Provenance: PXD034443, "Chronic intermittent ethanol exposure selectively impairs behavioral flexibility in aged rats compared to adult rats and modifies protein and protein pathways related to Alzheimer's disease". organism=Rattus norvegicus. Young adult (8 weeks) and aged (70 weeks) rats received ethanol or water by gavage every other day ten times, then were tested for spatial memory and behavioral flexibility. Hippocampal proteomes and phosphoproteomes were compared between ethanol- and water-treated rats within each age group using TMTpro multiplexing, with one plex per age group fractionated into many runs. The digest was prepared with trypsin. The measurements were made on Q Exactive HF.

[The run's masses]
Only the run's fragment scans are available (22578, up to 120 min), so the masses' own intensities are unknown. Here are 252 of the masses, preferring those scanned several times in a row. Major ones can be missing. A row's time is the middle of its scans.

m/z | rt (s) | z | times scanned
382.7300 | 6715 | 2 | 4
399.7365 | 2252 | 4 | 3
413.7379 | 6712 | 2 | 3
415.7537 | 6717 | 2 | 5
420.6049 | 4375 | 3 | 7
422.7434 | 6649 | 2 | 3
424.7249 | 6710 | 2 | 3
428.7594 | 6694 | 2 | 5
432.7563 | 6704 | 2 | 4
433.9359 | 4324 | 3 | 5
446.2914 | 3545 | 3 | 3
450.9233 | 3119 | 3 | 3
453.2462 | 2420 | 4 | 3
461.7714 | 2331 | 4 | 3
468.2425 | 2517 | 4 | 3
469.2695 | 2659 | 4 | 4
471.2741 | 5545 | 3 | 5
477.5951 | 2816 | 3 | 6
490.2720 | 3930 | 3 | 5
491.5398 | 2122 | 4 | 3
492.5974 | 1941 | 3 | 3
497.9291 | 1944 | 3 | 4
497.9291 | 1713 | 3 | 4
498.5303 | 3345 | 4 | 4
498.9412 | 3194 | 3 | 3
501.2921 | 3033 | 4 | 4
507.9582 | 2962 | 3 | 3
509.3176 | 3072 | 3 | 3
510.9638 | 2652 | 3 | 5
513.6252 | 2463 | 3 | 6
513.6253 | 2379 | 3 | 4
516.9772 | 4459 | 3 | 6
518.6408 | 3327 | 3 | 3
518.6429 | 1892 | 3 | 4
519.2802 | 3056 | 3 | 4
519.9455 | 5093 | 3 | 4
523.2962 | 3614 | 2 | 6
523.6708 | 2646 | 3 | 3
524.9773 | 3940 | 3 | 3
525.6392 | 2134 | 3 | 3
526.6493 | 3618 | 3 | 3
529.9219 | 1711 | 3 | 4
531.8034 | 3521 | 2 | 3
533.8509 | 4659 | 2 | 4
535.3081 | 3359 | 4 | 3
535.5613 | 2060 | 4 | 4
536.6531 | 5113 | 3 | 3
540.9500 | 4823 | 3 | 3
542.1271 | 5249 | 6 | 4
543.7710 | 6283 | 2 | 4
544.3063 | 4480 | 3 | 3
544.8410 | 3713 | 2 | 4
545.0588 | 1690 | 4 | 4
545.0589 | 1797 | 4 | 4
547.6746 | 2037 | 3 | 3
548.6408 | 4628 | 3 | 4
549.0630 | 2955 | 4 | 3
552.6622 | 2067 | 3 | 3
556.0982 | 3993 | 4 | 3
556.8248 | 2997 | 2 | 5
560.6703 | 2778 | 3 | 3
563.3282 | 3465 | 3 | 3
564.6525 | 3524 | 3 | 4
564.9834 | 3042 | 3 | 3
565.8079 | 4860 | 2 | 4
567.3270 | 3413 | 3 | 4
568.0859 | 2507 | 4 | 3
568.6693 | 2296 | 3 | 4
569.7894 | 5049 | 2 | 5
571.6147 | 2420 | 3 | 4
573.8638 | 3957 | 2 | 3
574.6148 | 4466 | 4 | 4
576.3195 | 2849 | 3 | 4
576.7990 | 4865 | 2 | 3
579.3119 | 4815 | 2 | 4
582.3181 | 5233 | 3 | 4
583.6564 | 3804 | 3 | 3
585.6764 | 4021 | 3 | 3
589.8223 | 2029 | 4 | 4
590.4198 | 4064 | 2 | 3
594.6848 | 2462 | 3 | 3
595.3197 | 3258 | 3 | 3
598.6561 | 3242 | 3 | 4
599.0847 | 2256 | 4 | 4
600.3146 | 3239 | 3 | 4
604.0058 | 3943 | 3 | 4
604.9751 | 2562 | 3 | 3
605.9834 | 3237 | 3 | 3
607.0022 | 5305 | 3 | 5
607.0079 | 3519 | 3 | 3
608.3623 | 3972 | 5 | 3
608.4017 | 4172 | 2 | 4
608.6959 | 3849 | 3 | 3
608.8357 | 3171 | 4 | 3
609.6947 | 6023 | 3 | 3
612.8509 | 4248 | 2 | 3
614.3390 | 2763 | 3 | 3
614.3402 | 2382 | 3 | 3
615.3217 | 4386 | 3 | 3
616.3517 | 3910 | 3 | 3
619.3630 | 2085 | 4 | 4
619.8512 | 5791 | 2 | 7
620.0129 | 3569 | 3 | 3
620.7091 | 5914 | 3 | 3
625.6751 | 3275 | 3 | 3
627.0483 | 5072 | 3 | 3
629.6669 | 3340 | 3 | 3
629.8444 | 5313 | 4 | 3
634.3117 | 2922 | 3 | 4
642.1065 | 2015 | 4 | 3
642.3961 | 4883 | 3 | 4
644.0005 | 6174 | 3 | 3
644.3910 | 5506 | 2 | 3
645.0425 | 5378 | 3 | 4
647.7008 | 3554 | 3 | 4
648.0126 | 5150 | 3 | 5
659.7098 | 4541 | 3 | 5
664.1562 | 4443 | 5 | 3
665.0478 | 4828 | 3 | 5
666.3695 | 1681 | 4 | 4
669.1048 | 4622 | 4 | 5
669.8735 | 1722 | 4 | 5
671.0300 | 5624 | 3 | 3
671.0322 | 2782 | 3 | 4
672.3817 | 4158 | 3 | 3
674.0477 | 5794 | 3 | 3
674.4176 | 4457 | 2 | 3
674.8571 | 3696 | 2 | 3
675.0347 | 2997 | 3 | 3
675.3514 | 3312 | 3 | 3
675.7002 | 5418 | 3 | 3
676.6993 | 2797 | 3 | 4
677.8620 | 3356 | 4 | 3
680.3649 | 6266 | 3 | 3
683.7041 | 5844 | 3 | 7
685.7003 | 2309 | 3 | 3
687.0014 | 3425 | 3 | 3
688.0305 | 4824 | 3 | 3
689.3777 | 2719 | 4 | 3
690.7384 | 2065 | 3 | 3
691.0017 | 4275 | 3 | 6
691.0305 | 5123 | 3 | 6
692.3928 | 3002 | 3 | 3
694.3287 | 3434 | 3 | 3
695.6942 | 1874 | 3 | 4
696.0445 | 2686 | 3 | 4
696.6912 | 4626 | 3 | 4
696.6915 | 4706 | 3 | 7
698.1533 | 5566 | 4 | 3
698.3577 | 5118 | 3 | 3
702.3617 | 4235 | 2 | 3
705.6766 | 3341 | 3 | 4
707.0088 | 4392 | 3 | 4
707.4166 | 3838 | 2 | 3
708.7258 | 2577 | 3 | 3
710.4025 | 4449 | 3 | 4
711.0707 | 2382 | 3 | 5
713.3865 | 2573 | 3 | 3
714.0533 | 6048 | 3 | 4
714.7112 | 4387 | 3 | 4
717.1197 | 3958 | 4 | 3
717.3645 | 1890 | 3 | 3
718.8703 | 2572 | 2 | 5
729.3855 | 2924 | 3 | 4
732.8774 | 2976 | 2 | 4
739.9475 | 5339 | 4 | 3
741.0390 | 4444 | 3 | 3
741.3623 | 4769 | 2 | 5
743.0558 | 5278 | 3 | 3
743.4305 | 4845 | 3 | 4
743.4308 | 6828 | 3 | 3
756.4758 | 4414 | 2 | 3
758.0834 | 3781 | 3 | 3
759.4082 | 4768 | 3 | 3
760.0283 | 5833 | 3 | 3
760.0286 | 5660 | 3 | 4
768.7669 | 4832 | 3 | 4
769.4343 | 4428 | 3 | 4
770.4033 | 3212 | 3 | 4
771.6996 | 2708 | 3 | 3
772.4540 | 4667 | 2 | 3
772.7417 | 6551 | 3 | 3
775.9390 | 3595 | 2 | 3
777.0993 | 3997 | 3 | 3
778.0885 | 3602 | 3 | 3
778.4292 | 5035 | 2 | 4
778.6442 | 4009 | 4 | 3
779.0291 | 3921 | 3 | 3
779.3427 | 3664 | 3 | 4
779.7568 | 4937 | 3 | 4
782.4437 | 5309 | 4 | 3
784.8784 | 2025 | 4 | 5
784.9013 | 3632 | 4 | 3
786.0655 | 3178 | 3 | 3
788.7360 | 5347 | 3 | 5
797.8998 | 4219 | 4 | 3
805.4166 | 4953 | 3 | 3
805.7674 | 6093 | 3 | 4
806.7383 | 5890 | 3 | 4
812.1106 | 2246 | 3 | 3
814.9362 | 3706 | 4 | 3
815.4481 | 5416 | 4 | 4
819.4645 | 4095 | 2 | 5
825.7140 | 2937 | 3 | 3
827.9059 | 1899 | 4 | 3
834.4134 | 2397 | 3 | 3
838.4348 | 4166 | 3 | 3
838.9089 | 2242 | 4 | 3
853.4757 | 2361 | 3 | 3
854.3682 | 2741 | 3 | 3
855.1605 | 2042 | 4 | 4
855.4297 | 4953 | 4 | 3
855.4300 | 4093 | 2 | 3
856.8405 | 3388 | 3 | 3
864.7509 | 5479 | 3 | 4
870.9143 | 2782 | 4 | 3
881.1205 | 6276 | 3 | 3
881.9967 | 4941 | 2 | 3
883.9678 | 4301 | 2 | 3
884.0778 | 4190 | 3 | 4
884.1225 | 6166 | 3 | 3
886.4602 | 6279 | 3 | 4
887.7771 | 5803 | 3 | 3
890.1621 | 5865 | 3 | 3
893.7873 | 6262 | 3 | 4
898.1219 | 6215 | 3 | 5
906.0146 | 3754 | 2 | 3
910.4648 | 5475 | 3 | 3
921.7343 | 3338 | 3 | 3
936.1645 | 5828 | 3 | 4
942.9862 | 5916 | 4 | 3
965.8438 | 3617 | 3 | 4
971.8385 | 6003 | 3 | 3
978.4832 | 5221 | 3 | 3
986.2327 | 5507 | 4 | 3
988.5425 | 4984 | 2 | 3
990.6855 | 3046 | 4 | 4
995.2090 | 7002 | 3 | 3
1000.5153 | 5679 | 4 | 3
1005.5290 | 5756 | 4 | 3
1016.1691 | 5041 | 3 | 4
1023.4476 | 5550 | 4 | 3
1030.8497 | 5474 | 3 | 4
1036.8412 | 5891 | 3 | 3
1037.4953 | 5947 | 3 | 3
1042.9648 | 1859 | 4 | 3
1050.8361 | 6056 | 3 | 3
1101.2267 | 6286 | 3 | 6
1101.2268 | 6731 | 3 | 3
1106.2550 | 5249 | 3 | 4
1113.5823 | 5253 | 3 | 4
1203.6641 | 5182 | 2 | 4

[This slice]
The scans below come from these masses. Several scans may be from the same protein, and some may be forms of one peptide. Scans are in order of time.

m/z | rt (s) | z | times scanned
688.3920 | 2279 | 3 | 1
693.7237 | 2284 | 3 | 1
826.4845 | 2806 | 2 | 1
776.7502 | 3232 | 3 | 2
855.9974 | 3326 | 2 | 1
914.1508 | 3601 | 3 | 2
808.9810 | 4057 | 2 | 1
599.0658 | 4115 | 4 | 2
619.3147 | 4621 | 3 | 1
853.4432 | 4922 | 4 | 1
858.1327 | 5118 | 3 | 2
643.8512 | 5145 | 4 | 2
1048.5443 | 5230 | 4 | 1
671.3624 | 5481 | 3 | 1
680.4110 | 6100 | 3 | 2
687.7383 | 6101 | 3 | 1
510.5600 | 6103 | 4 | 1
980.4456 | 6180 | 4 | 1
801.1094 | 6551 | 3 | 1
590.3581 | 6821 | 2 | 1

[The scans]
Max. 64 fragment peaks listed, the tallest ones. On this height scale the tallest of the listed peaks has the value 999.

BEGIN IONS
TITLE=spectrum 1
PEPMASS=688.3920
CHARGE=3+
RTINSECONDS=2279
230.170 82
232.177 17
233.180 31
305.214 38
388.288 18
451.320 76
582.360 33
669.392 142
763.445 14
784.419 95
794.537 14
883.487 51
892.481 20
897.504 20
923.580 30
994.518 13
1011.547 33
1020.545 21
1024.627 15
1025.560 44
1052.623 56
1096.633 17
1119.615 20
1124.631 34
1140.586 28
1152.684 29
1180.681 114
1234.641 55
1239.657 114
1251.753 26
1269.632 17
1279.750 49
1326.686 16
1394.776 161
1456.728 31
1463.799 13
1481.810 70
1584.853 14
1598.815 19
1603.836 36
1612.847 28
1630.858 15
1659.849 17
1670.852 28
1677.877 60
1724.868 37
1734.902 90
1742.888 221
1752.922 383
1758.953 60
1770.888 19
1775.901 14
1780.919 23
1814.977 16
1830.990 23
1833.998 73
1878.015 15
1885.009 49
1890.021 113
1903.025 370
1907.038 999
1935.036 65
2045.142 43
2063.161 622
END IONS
Interpretation: [+304.2071]-GK[+304.2071]EEQVDSMK[+304.2071] - very strong
Ion assignments:
y1 451.32
y2 582.36
y3 669.39
y4 784.42
y5 883.49
y6 1011.55
y7 1140.59
y8 1269.63
b2 794.54
b3 923.58
b4 1052.62
b5 1180.68
b6 1279.75
b7 1394.78
b8 1481.81
b9 1612.85
y6-NH3 994.52
b8-H2O 1463.80
a4 1024.63
a5 1152.68
a6 1251.75
a9 1584.85
parent 2063.16
tag ion 305.21

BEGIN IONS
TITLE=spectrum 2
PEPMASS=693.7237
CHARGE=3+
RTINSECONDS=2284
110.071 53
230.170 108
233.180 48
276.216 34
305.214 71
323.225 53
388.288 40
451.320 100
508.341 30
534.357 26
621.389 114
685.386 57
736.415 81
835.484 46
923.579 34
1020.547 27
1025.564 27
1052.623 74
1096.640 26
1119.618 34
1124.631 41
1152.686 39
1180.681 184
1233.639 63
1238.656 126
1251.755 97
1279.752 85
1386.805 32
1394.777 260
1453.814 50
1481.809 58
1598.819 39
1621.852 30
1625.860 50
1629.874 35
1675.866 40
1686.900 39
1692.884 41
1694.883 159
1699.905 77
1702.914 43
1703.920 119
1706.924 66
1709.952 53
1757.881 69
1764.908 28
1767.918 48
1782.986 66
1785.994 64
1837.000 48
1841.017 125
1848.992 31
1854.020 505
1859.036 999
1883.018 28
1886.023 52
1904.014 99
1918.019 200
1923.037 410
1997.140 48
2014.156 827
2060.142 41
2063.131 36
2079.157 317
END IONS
Relative to scan 1, this peptide measures about 16.00 Da heavier. Recurring here: scan 1's b3, b4, b5, b6, b7, b8 and y1. Moved by the same mass: scan 1's y3 to 685.39.
Interpretation: [+304.2071]-GK[+304.2071]EEQVDSM[+15.9949]K[+304.2071] - strong
Ion assignments:
y1 451.32
y3 685.39
b3 923.58
b4 1052.62
b5 1180.68
b6 1279.75
b7 1394.78
b8 1481.81
y2-CH4SO 534.36
y3-CH4SO 621.39
y4-CH4SO 736.42
y5-CH4SO 835.48
y9-H2O 1699.91
a5 1152.69
a6 1251.76
a8 1453.81
parent 2079.16
tag ion 305.21

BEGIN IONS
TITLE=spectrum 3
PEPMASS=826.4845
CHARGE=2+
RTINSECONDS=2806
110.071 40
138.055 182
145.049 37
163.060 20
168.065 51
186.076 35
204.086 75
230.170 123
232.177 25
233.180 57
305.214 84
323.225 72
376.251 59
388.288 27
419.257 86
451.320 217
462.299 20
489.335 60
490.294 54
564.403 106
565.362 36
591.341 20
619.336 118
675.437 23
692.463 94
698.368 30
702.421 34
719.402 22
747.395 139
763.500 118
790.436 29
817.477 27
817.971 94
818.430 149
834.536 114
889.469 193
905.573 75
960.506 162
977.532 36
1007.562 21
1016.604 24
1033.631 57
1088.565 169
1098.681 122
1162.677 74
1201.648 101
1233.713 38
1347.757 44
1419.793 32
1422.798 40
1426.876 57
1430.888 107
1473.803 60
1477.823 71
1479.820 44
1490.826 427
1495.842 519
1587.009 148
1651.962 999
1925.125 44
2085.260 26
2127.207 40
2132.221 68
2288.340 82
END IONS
Interpretation: [+304.2071]-NAEQAAAQLK[+304.2071] - very strong
Ion assignments:
y1 451.32
y2 564.40
y3 692.46
y4 763.50
y5 834.54
y6 905.57
y7 1033.63
y8 1162.68
y9 1233.71
b1 419.26
b2 490.29
b3 619.34
b4 747.40
b5 818.43
b6 889.47
b7 960.51
b8 1088.57
b9 1201.65
y3-NH3 675.44
y7-NH3 1016.60
a2 462.30
a3 591.34
a4 719.40
a5 790.44
parent-H2O 2+ 817.48
parent-NH3 2+ 817.97
parent 1651.96
tag ion 305.21

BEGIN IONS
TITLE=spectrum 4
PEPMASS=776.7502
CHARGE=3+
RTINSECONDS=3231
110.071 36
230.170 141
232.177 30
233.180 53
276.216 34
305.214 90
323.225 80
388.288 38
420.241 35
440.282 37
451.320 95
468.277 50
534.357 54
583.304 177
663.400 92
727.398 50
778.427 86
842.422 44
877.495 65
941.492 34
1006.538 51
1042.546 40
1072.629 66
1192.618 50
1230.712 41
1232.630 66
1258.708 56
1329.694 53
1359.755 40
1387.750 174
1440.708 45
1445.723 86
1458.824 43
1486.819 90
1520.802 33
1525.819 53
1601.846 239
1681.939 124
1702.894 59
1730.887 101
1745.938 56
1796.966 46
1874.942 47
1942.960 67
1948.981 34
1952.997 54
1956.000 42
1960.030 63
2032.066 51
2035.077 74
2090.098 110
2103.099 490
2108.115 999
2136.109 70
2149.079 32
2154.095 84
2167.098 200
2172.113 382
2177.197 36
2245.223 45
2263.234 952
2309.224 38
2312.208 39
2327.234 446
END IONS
Interpretation: [+304.2071]-YDGK[+304.2071]WEVDEM[+15.9949]K[+304.2071] - very strong
Ion assignments:
y1 451.32
y3 727.40
y4 842.42
y5 941.49
y9 1745.94
b1 468.28
b2 583.30
b4 1072.63
b5 1258.71
b6 1387.75
b7 1486.82
b8 1601.85
b9 1730.89
y2-CH4SO 534.36
y3-CH4SO 663.40
y4-CH4SO 778.43
y5-CH4SO 877.50
y6-CH4SO 1006.54
y7-CH4SO 1192.62
y9-CH4SO 1681.94
y10-CH4SO 1796.97
a1 440.28
a5 1230.71
a6 1359.76
a7 1458.82
a9 1702.89
tag ion 305.21

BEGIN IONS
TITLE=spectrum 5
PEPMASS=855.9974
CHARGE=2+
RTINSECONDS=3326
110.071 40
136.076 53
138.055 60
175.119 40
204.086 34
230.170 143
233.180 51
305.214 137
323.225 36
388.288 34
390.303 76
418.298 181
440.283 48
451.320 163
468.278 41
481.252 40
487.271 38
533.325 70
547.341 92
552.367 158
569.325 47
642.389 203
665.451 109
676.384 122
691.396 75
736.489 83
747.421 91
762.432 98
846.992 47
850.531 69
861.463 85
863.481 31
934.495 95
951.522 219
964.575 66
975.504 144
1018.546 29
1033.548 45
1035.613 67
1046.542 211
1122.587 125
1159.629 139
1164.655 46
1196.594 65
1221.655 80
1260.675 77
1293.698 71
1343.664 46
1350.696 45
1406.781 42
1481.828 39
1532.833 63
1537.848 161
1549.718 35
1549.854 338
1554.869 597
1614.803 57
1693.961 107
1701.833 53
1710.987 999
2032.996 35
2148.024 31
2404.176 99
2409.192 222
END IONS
Interpretation: [+304.2071]-LEEANNALTK[+304.2071] - very strong
Ion assignments:
y1 451.32
y2 552.37
y3 665.45
y4 736.49
y5 850.53
y6 964.58
y7 1035.61
y8 1164.66
y9 1293.70
b1 418.30
b2 547.34
b3 676.38
b4 747.42
b5 861.46
b6 975.50
b7 1046.54
b8 1159.63
b9 1260.68
a1 390.30
a7 1018.55
parent-H2O 2+ 846.99
parent 1710.99
tag ion 305.21

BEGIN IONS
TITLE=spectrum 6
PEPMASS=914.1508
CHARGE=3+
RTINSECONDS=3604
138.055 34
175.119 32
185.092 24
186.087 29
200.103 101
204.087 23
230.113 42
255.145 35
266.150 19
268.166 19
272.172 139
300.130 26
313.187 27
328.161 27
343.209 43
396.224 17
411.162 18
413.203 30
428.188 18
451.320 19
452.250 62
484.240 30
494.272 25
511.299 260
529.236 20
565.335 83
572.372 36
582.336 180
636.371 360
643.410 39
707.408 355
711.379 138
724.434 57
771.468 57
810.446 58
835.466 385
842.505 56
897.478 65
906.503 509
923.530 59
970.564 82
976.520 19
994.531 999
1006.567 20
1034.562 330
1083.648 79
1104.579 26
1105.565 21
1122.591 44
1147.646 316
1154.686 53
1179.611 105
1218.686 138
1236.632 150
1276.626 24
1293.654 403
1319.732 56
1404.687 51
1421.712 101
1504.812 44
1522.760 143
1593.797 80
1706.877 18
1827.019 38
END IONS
Interpretation: [+304.2071]-M[+15.9949]LAAQAQLATQGGGQPSVEAPAAPR - very strong
Ion assignments:
y1 175.12
y2 272.17
y3 343.21
y5 511.30
y6 582.34
y7 711.38
y8 810.45
y9 897.48
y10 994.53
y11 1122.59
y12 1179.61
y13 1236.63
y14 1293.65
y15 1421.71
y16 1522.76
y17 1593.80
y18 1706.88
b1 452.25
b2 565.34
b3 636.37
b4 707.41
b5 835.47
b6 906.50
b7 1034.56
b8 1147.65
b9 1218.69
b10 1319.73
b12 1504.81
y2-NH3 255.15
y5-NH3 494.27
y10-H2O 976.52
y11-H2O 1104.58
y11-NH3 1105.57
y14-NH3 1276.63
y15-NH3 1404.69
b3-CH4SO 572.37
b4-CH4SO 643.41
b5-CH4SO 771.47
b6-CH4SO 842.51
b7-CH4SO 970.56
b8-CH4SO 1083.65
b9-CH4SO 1154.69
a7 1006.57
int(PS) 185.09
int(QG) 186.09
int(AQ) 200.10
int(TQ) 230.11
int(QGGG) 300.13
int(AQL) 313.19
int(QAQ) 328.16
int(PSVE) 413.20
int(PSVEA) 484.24

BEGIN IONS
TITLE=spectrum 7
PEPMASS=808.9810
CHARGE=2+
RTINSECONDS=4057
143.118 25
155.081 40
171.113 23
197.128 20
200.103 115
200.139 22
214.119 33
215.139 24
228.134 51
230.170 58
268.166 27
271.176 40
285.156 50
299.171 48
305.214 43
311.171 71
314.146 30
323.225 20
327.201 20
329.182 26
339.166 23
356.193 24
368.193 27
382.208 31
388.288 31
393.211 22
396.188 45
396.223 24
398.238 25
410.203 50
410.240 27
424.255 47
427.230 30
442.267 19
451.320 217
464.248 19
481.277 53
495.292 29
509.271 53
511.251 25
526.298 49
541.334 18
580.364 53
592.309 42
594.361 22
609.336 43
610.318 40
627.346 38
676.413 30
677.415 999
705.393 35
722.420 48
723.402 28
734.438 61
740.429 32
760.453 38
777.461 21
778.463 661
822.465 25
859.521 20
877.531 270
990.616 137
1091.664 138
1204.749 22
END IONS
Interpretation: GAAVNLTLVTPEK[+304.2071] - very strong
Ion assignments:
y1 451.32
y2 580.36
y3 677.42
y4 778.46
y5 877.53
y6 990.62
y7 1091.66
y8 1204.75
b3 200.10
b4 299.17
b6 526.30
b7 627.35
b8 740.43
y4-H2O 760.45
y5-H2O 859.52
y8-NH3 2+ 594.36
b5-NH3 396.19
b6-NH3 509.27
b7-H2O 609.34
b7-NH3 610.32
b8-H2O 722.42
b8-NH3 723.40
b9-NH3 822.47
a4 271.18
int(AV-CO) 143.12
int(AV) 171.11
int(LT-H2O) 197.13
int(NL-CO) 200.14
int(VN) 214.12
int(LT) 215.14
int(NL) 228.13
int(AVN) 285.16
int(NLT-H2O) 311.17
int(VNL) 327.20
int(NLT) 329.18
int(AAVN) 356.19
int(AVNL) 398.24
int(NLTL) 442.27
tag ion 305.21

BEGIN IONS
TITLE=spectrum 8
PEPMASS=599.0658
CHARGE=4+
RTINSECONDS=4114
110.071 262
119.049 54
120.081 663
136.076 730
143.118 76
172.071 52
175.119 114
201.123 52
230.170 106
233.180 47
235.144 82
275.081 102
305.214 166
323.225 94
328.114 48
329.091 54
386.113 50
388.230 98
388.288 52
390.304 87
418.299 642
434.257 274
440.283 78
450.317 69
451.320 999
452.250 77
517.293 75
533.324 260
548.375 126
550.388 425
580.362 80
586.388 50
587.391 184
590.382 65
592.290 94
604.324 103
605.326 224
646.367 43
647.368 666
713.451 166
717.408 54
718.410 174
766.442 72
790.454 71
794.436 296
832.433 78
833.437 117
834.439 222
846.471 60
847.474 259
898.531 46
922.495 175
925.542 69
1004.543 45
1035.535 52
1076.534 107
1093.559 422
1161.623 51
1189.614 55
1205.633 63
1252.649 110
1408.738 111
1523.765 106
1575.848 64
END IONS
Interpretation: [+304.2071]-EVNFQNGIEC[+57.0215]GGAYVK[+304.2071] - very strong
Ion assignments:
y1 451.32
y2 550.39
y3 713.45
y6 898.53
b1 434.26
b2 533.32
b3 647.37
b4 794.44
b5 922.50
b7 1093.56
b7-NH3 1076.53
b8-NH3 1189.61
a4 766.44
int(NG) 172.07
int(C[+57.0215]GG) 275.08
Imm-F 120.08
Imm-Y 136.08
tag ion 305.21

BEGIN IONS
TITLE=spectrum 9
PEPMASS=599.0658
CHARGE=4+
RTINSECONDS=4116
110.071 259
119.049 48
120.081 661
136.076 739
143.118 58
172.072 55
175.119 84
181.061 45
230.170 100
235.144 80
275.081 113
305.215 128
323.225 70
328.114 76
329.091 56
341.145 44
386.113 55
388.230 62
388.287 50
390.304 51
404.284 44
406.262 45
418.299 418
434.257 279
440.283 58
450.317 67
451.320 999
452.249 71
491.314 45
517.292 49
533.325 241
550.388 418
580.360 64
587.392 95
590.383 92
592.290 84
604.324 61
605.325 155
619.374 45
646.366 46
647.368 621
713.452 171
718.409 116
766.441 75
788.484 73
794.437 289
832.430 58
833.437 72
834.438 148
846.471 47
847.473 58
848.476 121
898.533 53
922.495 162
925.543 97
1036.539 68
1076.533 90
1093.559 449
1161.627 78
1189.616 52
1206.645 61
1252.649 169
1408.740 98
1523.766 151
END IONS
The same precursor as scan 8 and at about the same time. The peaks in common include scan 8's b3, b4, b5, b7, y1, y2, y3 and y6.
Interpretation: [+304.2071]-EVNFQNGIEC[+57.0215]GGAYVK[+304.2071] - very strong
Ion assignments:
y1 451.32
y2 550.39
y3 713.45
y6 898.53
b1 434.26
b2 533.33
b3 647.37
b4 794.44
b5 922.50
b6 1036.54
b7 1093.56
b8 1206.65
b7-NH3 1076.53
b8-NH3 1189.62
a1 406.26
a3 619.37
a4 766.44
int(NG) 172.07
int(C[+57.0215]GG) 275.08
Imm-F 120.08
Imm-Y 136.08
tag ion 305.22

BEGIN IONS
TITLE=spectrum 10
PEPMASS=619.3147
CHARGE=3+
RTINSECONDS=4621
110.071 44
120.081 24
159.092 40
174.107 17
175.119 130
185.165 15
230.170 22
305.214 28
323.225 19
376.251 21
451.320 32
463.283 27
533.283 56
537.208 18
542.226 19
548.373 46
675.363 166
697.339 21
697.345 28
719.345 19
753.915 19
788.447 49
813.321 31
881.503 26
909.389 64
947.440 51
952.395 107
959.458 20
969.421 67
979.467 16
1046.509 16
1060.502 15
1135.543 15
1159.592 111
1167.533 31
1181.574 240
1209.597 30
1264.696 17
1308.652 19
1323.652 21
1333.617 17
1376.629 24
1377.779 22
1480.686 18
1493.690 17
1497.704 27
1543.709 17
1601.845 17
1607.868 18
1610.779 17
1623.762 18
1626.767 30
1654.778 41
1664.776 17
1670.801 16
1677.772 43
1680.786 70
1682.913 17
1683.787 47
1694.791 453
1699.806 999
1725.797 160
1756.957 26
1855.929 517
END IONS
Interpretation: [+304.2071]-ASPDLVPMGEWTAR plus a sodium ion in place of a proton (+21.982 Da), site not determined - weak
Ion assignments:
y1 175.12
y3 2+ 174.11
y4 533.28
y6 719.35
y8 947.44
y9 1046.51
y10 1159.59
y13 1480.69
b1 376.25
b2 463.28
b4 697.35
b10 1323.65
b12 1610.78
y12-NH3 1376.63
parent 1855.93
Imm-W 159.09
tag ion 305.21

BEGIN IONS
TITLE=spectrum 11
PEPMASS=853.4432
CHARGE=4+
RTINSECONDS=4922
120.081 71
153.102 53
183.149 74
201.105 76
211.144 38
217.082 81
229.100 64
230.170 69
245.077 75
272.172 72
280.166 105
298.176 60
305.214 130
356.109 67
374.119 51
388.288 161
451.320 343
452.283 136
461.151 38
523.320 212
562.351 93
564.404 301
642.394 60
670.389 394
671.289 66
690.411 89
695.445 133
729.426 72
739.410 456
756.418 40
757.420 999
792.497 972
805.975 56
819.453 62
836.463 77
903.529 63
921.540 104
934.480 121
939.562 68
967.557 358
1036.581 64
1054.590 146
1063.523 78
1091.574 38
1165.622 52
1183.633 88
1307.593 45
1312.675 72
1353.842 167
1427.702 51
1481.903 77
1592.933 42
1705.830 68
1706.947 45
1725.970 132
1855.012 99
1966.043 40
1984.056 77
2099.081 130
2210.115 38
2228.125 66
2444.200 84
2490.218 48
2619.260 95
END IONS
Interpretation: [+304.2071]-FAFSPLSEEDEEDEQK[+304.2071]EPMLK[+304.2071] - very strong
Ion assignments:
y1 451.32
y2 564.40
y3 695.45
y4 792.50
y5 921.54
y6 1353.84
y7 1481.90
y8 2+ 805.98
y9 1725.97
y10 1855.01
y11 1984.06
y12 2099.08
y13 2228.13
y15 2444.20
b1 452.28
b2 523.32
b3 670.39
b4 757.42
b6 967.56
b7 1054.59
b8 1183.63
b9 1312.68
b10 1427.70
b16 2490.22
b17 2619.26
y5-H2O 903.53
y8-H2O 1592.93
y11-H2O 1966.04
y13-H2O 2210.12
b4-H2O 739.41
b5-H2O 836.46
b7-H2O 1036.58
b8-H2O 1165.62
a3 642.39
a4 729.43
a6 939.56
int(PL-CO) 183.15
int(PM-CO) 201.11
int(PL) 211.14
int(SE) 217.08
int(PM) 229.10
int(ED) 245.08
int(SPL-H2O) 280.17
int(SPL) 298.18
int(EED-H2O) 356.11
int(EED) 374.12
int(SEED) 461.15
int(K[+304.2071]E) 562.35
int(PLSEED) 671.29
int(EQK[+304.2071]) 690.41
int(EQK[+304.2071]E) 819.45
Imm-F 120.08
tag ion 305.21

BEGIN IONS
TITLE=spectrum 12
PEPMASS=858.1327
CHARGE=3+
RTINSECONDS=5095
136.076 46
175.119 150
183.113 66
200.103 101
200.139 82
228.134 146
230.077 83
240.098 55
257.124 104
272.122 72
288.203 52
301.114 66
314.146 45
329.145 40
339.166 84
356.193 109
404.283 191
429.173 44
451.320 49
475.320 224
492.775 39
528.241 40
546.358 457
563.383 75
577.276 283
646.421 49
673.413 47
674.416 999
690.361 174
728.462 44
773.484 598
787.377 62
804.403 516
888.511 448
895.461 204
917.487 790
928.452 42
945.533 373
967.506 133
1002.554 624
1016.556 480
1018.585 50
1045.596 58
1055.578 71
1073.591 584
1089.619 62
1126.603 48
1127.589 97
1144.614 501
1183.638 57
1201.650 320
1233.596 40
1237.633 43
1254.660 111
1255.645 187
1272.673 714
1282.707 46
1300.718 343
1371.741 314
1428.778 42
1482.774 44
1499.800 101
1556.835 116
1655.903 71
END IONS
Interpretation: [+304.2071]-VAAQVDGGAQVQQVLNIEC[+57.0215]LR - very strong
Ion assignments:
y1 175.12
y2 288.20
y4 577.28
y5 690.36
y6 804.40
y7 917.49
y8 1016.56
y9 1144.61
y10 1272.67
y11 1371.74
y12 1499.80
b1 404.28
b2 475.32
b3 546.36
b4 674.42
b5 773.48
b6 888.51
b7 945.53
b8 1002.55
b9 1073.59
b10 1201.65
b11 1300.72
b12 1428.78
b13 1556.84
b14 1655.90
y6-NH3 787.38
y9-H2O 1126.60
y9-NH3 1127.59
y10-H2O 1254.66
y10-NH3 1255.65
y12-NH3 1482.77
b9-H2O 1055.58
b10-H2O 1183.64
b11-H2O 1282.71
a4 646.42
a9 1045.60
int(AQ) 200.10
int(QV-CO) 200.14
int(QV) 228.13
int(DGG) 230.08
int(QQ) 257.12
int(VDG) 272.12
int(DGGA) 301.11
int(GGAQ) 314.15
int(VDGG) 329.15
int(QVQ) 356.19

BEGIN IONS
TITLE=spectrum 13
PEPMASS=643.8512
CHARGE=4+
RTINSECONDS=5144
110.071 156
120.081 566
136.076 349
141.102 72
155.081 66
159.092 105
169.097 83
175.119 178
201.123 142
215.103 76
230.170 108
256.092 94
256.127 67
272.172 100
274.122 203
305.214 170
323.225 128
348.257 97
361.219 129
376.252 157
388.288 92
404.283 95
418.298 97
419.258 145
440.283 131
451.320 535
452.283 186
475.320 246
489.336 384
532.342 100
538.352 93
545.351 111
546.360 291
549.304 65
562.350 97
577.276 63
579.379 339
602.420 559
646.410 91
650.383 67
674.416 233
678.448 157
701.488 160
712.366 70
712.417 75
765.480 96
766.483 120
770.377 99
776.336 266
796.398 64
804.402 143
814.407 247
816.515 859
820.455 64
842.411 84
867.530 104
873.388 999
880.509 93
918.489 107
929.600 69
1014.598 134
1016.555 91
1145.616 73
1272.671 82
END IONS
The same neutral mass as scan 12, in a different charge state. Recurring here: scan 12's b2, b3, b4, y1, y4, y6, y8 and y10.
Interpretation: [+304.2071]-VAAQVDGGAQVQQVLNIEC[+57.0215]LR - strong
Ion assignments:
y1 175.12
y4 577.28
y6 804.40
y8 1016.56
y10 1272.67
b1 404.28
b2 475.32
b3 546.36
b4 674.42
tag ion 305.21

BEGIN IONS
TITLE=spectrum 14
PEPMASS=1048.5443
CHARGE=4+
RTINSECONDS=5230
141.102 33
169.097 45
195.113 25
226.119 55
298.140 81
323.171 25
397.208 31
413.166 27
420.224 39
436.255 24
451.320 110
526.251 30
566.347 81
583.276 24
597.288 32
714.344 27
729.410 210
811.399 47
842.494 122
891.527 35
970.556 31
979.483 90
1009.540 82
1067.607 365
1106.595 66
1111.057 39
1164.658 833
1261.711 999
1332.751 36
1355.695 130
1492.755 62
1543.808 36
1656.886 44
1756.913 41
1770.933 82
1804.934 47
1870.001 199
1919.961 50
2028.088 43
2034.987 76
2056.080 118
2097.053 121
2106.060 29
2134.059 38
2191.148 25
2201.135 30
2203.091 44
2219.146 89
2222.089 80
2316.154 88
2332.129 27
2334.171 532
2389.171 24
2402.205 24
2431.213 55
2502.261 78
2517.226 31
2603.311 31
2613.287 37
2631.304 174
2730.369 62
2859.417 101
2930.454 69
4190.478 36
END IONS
Interpretation: [+304.2071]-ISVDDALQHPYINVWYDPAEVEAPPPQIYDK[+304.2071] - very strong
Ion assignments:
y1 451.32
y2 566.35
y3 729.41
y4 842.49
y5 970.56
y6 1067.61
y7 1164.66
y8 1261.71
y9 1332.75
b11 1543.81
b12 1656.89
b13 1770.93
b14 1870.00
b15 2056.08
b16 2219.15
b17 2334.17
b18 2431.21
b19 2502.26
b20 2631.30
b21 2730.37
b22 2859.42
b23 2930.45
b16-H2O 2201.14
b17-H2O 2316.15
b20-H2O 2613.29
a15 2028.09
a16 2191.15
a20 2603.31
int(PA-CO) 141.10
int(PA) 169.10
int(PP) 195.11
int(PQ) 226.12
int(PAE) 298.14
int(PPQ) 323.17
int(PAEV) 397.21
int(DPAE) 413.17
int(PPPQ) 420.22
int(PPQI) 436.26
int(PAEVE) 526.25
int(PAEVEA) 597.29
int(PPQIYD) 714.34

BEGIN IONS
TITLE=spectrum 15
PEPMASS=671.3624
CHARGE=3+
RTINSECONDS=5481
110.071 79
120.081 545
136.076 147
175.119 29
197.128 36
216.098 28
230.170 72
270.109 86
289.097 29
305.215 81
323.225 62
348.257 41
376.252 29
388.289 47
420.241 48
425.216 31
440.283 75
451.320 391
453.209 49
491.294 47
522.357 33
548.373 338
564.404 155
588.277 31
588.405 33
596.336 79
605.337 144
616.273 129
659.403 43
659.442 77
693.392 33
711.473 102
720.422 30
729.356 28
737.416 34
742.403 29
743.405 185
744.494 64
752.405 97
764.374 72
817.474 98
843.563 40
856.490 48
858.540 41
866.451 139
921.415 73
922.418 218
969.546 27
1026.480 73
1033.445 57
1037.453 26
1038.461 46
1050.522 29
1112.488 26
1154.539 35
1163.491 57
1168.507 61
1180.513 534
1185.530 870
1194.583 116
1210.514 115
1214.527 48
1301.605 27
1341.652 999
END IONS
Interpretation: [+304.2071]-WNFNC[+57.0215]QFFIK[+304.2071] - very strong
Ion assignments:
y1 451.32
y2 564.40
y3 711.47
y4 858.54
b1 491.29
b2 605.34
b3 752.41
b4 866.45
b5 1026.48
b6 1154.54
b7 1301.61
Imm-F 120.08
tag ion 305.22

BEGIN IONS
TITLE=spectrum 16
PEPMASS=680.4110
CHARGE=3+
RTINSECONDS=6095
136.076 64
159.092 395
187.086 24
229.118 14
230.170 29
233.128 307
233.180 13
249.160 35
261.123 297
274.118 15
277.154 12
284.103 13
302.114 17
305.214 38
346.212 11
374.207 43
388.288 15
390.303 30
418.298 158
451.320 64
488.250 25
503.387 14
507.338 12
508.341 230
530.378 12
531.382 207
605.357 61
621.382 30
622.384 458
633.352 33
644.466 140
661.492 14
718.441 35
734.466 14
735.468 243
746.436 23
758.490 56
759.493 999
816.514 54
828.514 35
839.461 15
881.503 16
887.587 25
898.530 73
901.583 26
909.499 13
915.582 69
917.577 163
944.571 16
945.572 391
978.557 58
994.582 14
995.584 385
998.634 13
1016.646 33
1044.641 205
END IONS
Interpretation: [+304.2071]-LILDWVPYINGK[+304.2071] - very strong
Ion assignments:
y1 451.32
y2 508.34
y3 622.38
y4 735.47
y5 898.53
y6 995.58
b1 418.30
b2 531.38
b3 644.47
b4 759.49
b5 945.57
b6 1044.64
y3-NH3 605.36
y4-NH3 718.44
y5-NH3 881.50
y6-NH3 978.56
a1 390.30
a2 503.39
a5 917.58
a6 1016.65
int(LD) 229.12
int(PY-CO) 233.13
int(YI-CO) 249.16
int(PY) 261.12
int(DW-CO) 274.12
int(YI) 277.15
int(DW) 302.11
int(PYI) 374.21
int(PYIN) 488.25
Imm-Y 136.08
Imm-W 159.09
tag ion 305.21

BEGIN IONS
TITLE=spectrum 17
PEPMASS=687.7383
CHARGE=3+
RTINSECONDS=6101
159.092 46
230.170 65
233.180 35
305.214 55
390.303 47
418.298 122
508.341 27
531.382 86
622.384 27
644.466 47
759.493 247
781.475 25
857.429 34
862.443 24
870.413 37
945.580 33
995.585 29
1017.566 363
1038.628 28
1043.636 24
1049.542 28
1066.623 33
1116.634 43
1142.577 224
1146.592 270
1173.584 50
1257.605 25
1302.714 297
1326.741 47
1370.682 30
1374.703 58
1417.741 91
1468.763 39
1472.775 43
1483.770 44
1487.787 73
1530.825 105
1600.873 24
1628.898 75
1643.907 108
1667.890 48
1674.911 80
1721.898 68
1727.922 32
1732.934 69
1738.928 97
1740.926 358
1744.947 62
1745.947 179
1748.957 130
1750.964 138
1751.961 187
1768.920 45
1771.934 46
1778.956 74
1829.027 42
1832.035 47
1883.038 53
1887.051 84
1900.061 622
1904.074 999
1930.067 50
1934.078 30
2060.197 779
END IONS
Interpretation: none found

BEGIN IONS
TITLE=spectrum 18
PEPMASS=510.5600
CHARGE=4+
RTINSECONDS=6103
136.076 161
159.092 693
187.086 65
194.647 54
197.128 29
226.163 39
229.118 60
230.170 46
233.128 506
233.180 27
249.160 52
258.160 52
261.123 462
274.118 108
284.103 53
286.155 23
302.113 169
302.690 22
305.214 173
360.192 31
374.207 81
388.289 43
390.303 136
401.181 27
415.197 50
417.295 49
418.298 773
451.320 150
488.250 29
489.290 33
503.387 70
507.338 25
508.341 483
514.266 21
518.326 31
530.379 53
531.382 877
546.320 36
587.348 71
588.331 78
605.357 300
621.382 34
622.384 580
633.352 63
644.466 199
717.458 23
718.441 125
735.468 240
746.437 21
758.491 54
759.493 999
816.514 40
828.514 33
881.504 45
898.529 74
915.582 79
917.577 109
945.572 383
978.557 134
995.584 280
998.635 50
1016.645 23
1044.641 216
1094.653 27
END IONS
Same neutral mass as scan 16, in a different charge state and at about the same time. The peaks in common include that scan's b5, b6, y1, y2, y3, y4, y5 and y6.
Interpretation: [+304.2071]-LILDWVPYINGK[+304.2071] - very strong
Ion assignments:
y1 451.32
y1 2+ 226.16
y2 508.34
y3 622.38
y4 735.47
y5 898.53
y6 995.58
y7 1094.65
b1 418.30
b2 531.38
b3 644.47
b4 759.49
b5 945.57
b6 1044.64
y3-NH3 605.36
y4-H2O 717.46
y4-NH3 718.44
y5-NH3 881.50
y6-NH3 978.56
a1 390.30
a2 503.39
a5 917.58
a6 1016.65
int(VP) 197.13
int(LD) 229.12
int(PY-CO) 233.13
int(WV-CO) 258.16
int(PY) 261.12
int(DW-CO) 274.12
int(WV) 286.16
int(DW) 302.11
int(VPY) 360.19
int(PYI) 374.21
int(DWV) 401.18
int(LDW) 415.20
int(PYIN) 488.25
int(LDWV) 514.27
Imm-Y 136.08
Imm-W 159.09
tag ion 305.21

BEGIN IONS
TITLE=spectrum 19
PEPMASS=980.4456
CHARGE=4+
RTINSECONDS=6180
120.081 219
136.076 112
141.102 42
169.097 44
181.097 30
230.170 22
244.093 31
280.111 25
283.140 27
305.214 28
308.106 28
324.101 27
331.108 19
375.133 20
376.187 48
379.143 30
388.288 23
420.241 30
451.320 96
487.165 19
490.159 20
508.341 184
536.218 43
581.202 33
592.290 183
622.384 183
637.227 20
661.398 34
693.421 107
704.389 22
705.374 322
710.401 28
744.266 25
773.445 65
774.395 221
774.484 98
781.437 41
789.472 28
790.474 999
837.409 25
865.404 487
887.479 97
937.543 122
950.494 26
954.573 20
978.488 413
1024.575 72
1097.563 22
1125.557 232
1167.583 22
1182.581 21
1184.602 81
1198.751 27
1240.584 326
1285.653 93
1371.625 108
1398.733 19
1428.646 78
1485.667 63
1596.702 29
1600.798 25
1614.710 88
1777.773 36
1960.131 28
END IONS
Interpretation: [+304.2071]-DGDIC[+57.0215]LFDMGGEYYC[+57.0215]FASDITC[+57.0215]SFPANGK[+304.2071] - very strong
Ion assignments:
y1 451.32
y2 508.34
y3 622.38
y4 693.42
y5 790.47
y6 937.54
y7 1024.58
y8 1184.60
y9 1285.65
y10 1398.73
y12 1600.80
b1 420.24
b3 592.29
b4 705.37
b5 865.40
b6 978.49
b7 1125.56
b8 1240.58
b9 1371.63
b10 1428.65
b11 1485.67
b12 1614.71
b13 1777.77
y5-NH3 773.45
y8-NH3 1167.58
b12-H2O 1596.70
a5 837.41
a6 950.49
a7 1097.56
int(PA-CO) 141.10
int(PA) 169.10
int(GGE) 244.09
int(C[+57.0215]F-CO) 280.11
int(PAN) 283.14
int(C[+57.0215]F) 308.11
int(YC[+57.0215]) 324.10
int(MGGE) 375.13
int(LFD) 376.19
int(C[+57.0215]FA) 379.14
int(YYC[+57.0215]) 487.17
int(C[+57.0215]LFD) 536.22
Imm-F 120.08
Imm-Y 136.08
tag ion 305.21

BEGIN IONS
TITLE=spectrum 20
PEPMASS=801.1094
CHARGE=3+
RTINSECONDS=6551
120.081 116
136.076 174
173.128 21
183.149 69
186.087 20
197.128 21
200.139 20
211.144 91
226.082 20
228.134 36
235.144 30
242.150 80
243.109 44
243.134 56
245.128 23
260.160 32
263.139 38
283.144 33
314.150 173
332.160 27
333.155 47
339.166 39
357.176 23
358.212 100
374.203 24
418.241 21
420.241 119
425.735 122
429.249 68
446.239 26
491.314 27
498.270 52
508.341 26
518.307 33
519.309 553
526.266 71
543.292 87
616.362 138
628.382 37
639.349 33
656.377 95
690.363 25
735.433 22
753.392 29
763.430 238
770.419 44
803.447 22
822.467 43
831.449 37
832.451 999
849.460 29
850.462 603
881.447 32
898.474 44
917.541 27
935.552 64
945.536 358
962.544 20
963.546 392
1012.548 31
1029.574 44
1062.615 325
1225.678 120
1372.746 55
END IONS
Interpretation: [+304.2071]-DVPFSIVYFPLFANLNQL - very strong
Ion assignments:
y2 260.16
y3 374.20
y9 1029.57
b1 420.24
b2 519.31
b3 616.36
b4 763.43
b5 850.46
b6 963.55
b7 1062.62
b8 1225.68
b9 1372.75
y2-H2O 242.15
y2-NH3 243.13
y3-NH3 357.18
y9-NH3 1012.55
b5-H2O 832.45
b6-H2O 945.54
a2 491.31
a4 735.43
a5 822.47
a6 935.55
int(PL-CO) 183.15
int(AN) 186.09
int(VP) 197.13
int(NL-CO) 200.14
int(PL) 211.14
int(NL) 228.13
int(VY-CO) 235.14
int(NQ) 243.11
int(PF) 245.13
int(VY) 263.14
int(PFS-H2O) 314.15
int(PFS) 332.16
int(FAN) 333.16
int(FPL) 358.21
int(PLFA) 429.25
int(LFAN) 446.24
int(PLFAN) 543.29
int(PLFANL) 656.38
Imm-F 120.08
Imm-Y 136.08

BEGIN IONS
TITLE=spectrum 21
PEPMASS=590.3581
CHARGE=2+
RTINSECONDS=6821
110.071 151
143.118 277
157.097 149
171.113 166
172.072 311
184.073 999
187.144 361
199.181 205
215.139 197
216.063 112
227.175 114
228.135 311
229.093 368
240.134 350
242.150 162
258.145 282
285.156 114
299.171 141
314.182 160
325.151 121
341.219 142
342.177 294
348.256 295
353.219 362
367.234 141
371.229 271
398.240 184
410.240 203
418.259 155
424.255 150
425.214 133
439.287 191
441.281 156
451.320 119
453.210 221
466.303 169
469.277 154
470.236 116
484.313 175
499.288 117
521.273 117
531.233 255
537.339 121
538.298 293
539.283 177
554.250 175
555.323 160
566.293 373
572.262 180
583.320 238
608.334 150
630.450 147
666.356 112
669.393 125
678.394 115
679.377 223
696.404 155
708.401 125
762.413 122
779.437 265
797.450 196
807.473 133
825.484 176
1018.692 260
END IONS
Interpretation: none found

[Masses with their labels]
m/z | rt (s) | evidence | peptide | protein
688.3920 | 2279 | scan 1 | [+304.2071]-GK[+304.2071]EEQVDSMK[+304.2071] | Ktn1
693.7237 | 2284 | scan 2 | [+304.2071]-GK[+304.2071]EEQVDSM[+15.9949]K[+304.2071] | Ktn1
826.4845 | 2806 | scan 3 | [+304.2071]-NAEQAAAQLK[+304.2071] | Ktn1
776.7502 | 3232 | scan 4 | [+304.2071]-YDGK[+304.2071]WEVDEM[+15.9949]K[+304.2071] | Canx
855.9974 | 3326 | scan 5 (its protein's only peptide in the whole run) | [+304.2071]-LEEANNALTK[+304.2071] | Rock1 (rests on one peptide)
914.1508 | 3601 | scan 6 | [+304.2071]-M[+15.9949]LAAQAQLATQGGGQPSVEAPAAPR | Slc25a22
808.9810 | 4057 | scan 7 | GAAVNLTLVTPEK[+304.2071] | Slc25a22 (or a close relative)
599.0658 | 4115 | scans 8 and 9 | [+304.2071]-EVNFQNGIEC[+57.0215]GGAYVK[+304.2071] | Canx
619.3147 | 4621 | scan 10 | [+304.2071]-ASPDLVPMGEWTAR with a sodium ion in place of a proton (+21.982 Da); the site is not settled (only a guess) | Ap2a1, if the peptide is right
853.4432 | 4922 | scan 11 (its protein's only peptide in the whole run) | [+304.2071]-FAFSPLSEEDEEDEQK[+304.2071]EPMLK[+304.2071] | Tmem87a (rests on one peptide)
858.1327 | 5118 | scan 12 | [+304.2071]-VAAQVDGGAQVQQVLNIEC[+57.0215]LR | Ap2a1
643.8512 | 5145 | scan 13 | [+304.2071]-VAAQVDGGAQVQQVLNIEC[+57.0215]LR | Ap2a1
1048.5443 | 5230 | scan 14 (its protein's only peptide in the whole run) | [+304.2071]-ISVDDALQHPYINVWYDPAEVEAPPPQIYDK[+304.2071] | Mapk10 (rests on one peptide)
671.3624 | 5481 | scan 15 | [+304.2071]-WNFNC[+57.0215]QFFIK[+304.2071] | Itsn2
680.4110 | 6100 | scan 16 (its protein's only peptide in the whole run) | [+304.2071]-LILDWVPYINGK[+304.2071] | Uqcr11 (rests on one peptide)
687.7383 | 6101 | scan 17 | unassigned | -
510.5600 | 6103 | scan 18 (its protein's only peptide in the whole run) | [+304.2071]-LILDWVPYINGK[+304.2071] | Uqcr11 (rests on one peptide)
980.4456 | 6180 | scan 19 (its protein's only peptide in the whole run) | [+304.2071]-DGDIC[+57.0215]LFDMGGEYYC[+57.0215]FASDITC[+57.0215]SFPANGK[+304.2071] | Pepd (rests on one peptide)
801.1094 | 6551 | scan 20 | [+304.2071]-DVPFSIVYFPLFANLNQL | Slc25a22
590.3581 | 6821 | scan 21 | unassigned | -

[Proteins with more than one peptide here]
- Scans 1, 2 and 3: 2 peptides of Kinectin 1 (Ktn1, A0A8I6A4W2). These scans cover residues 480-489 and 873-882 of its 1325 residues.
- Scans 4, 8 and 9: 2 peptides of Calnexin (Canx, P35565). These scans cover residues 101-111 and 152-167 of its 591 residues.
- Scans 6, 7 and 20: 3 peptides of Mitochondrial glutamate carrier 1 (Slc25a22, A0A0G2K5L2). These scans cover residues 68-80, 143-167 and 197-214 of its 323 residues. 1 of the peptides could also come from a close relative.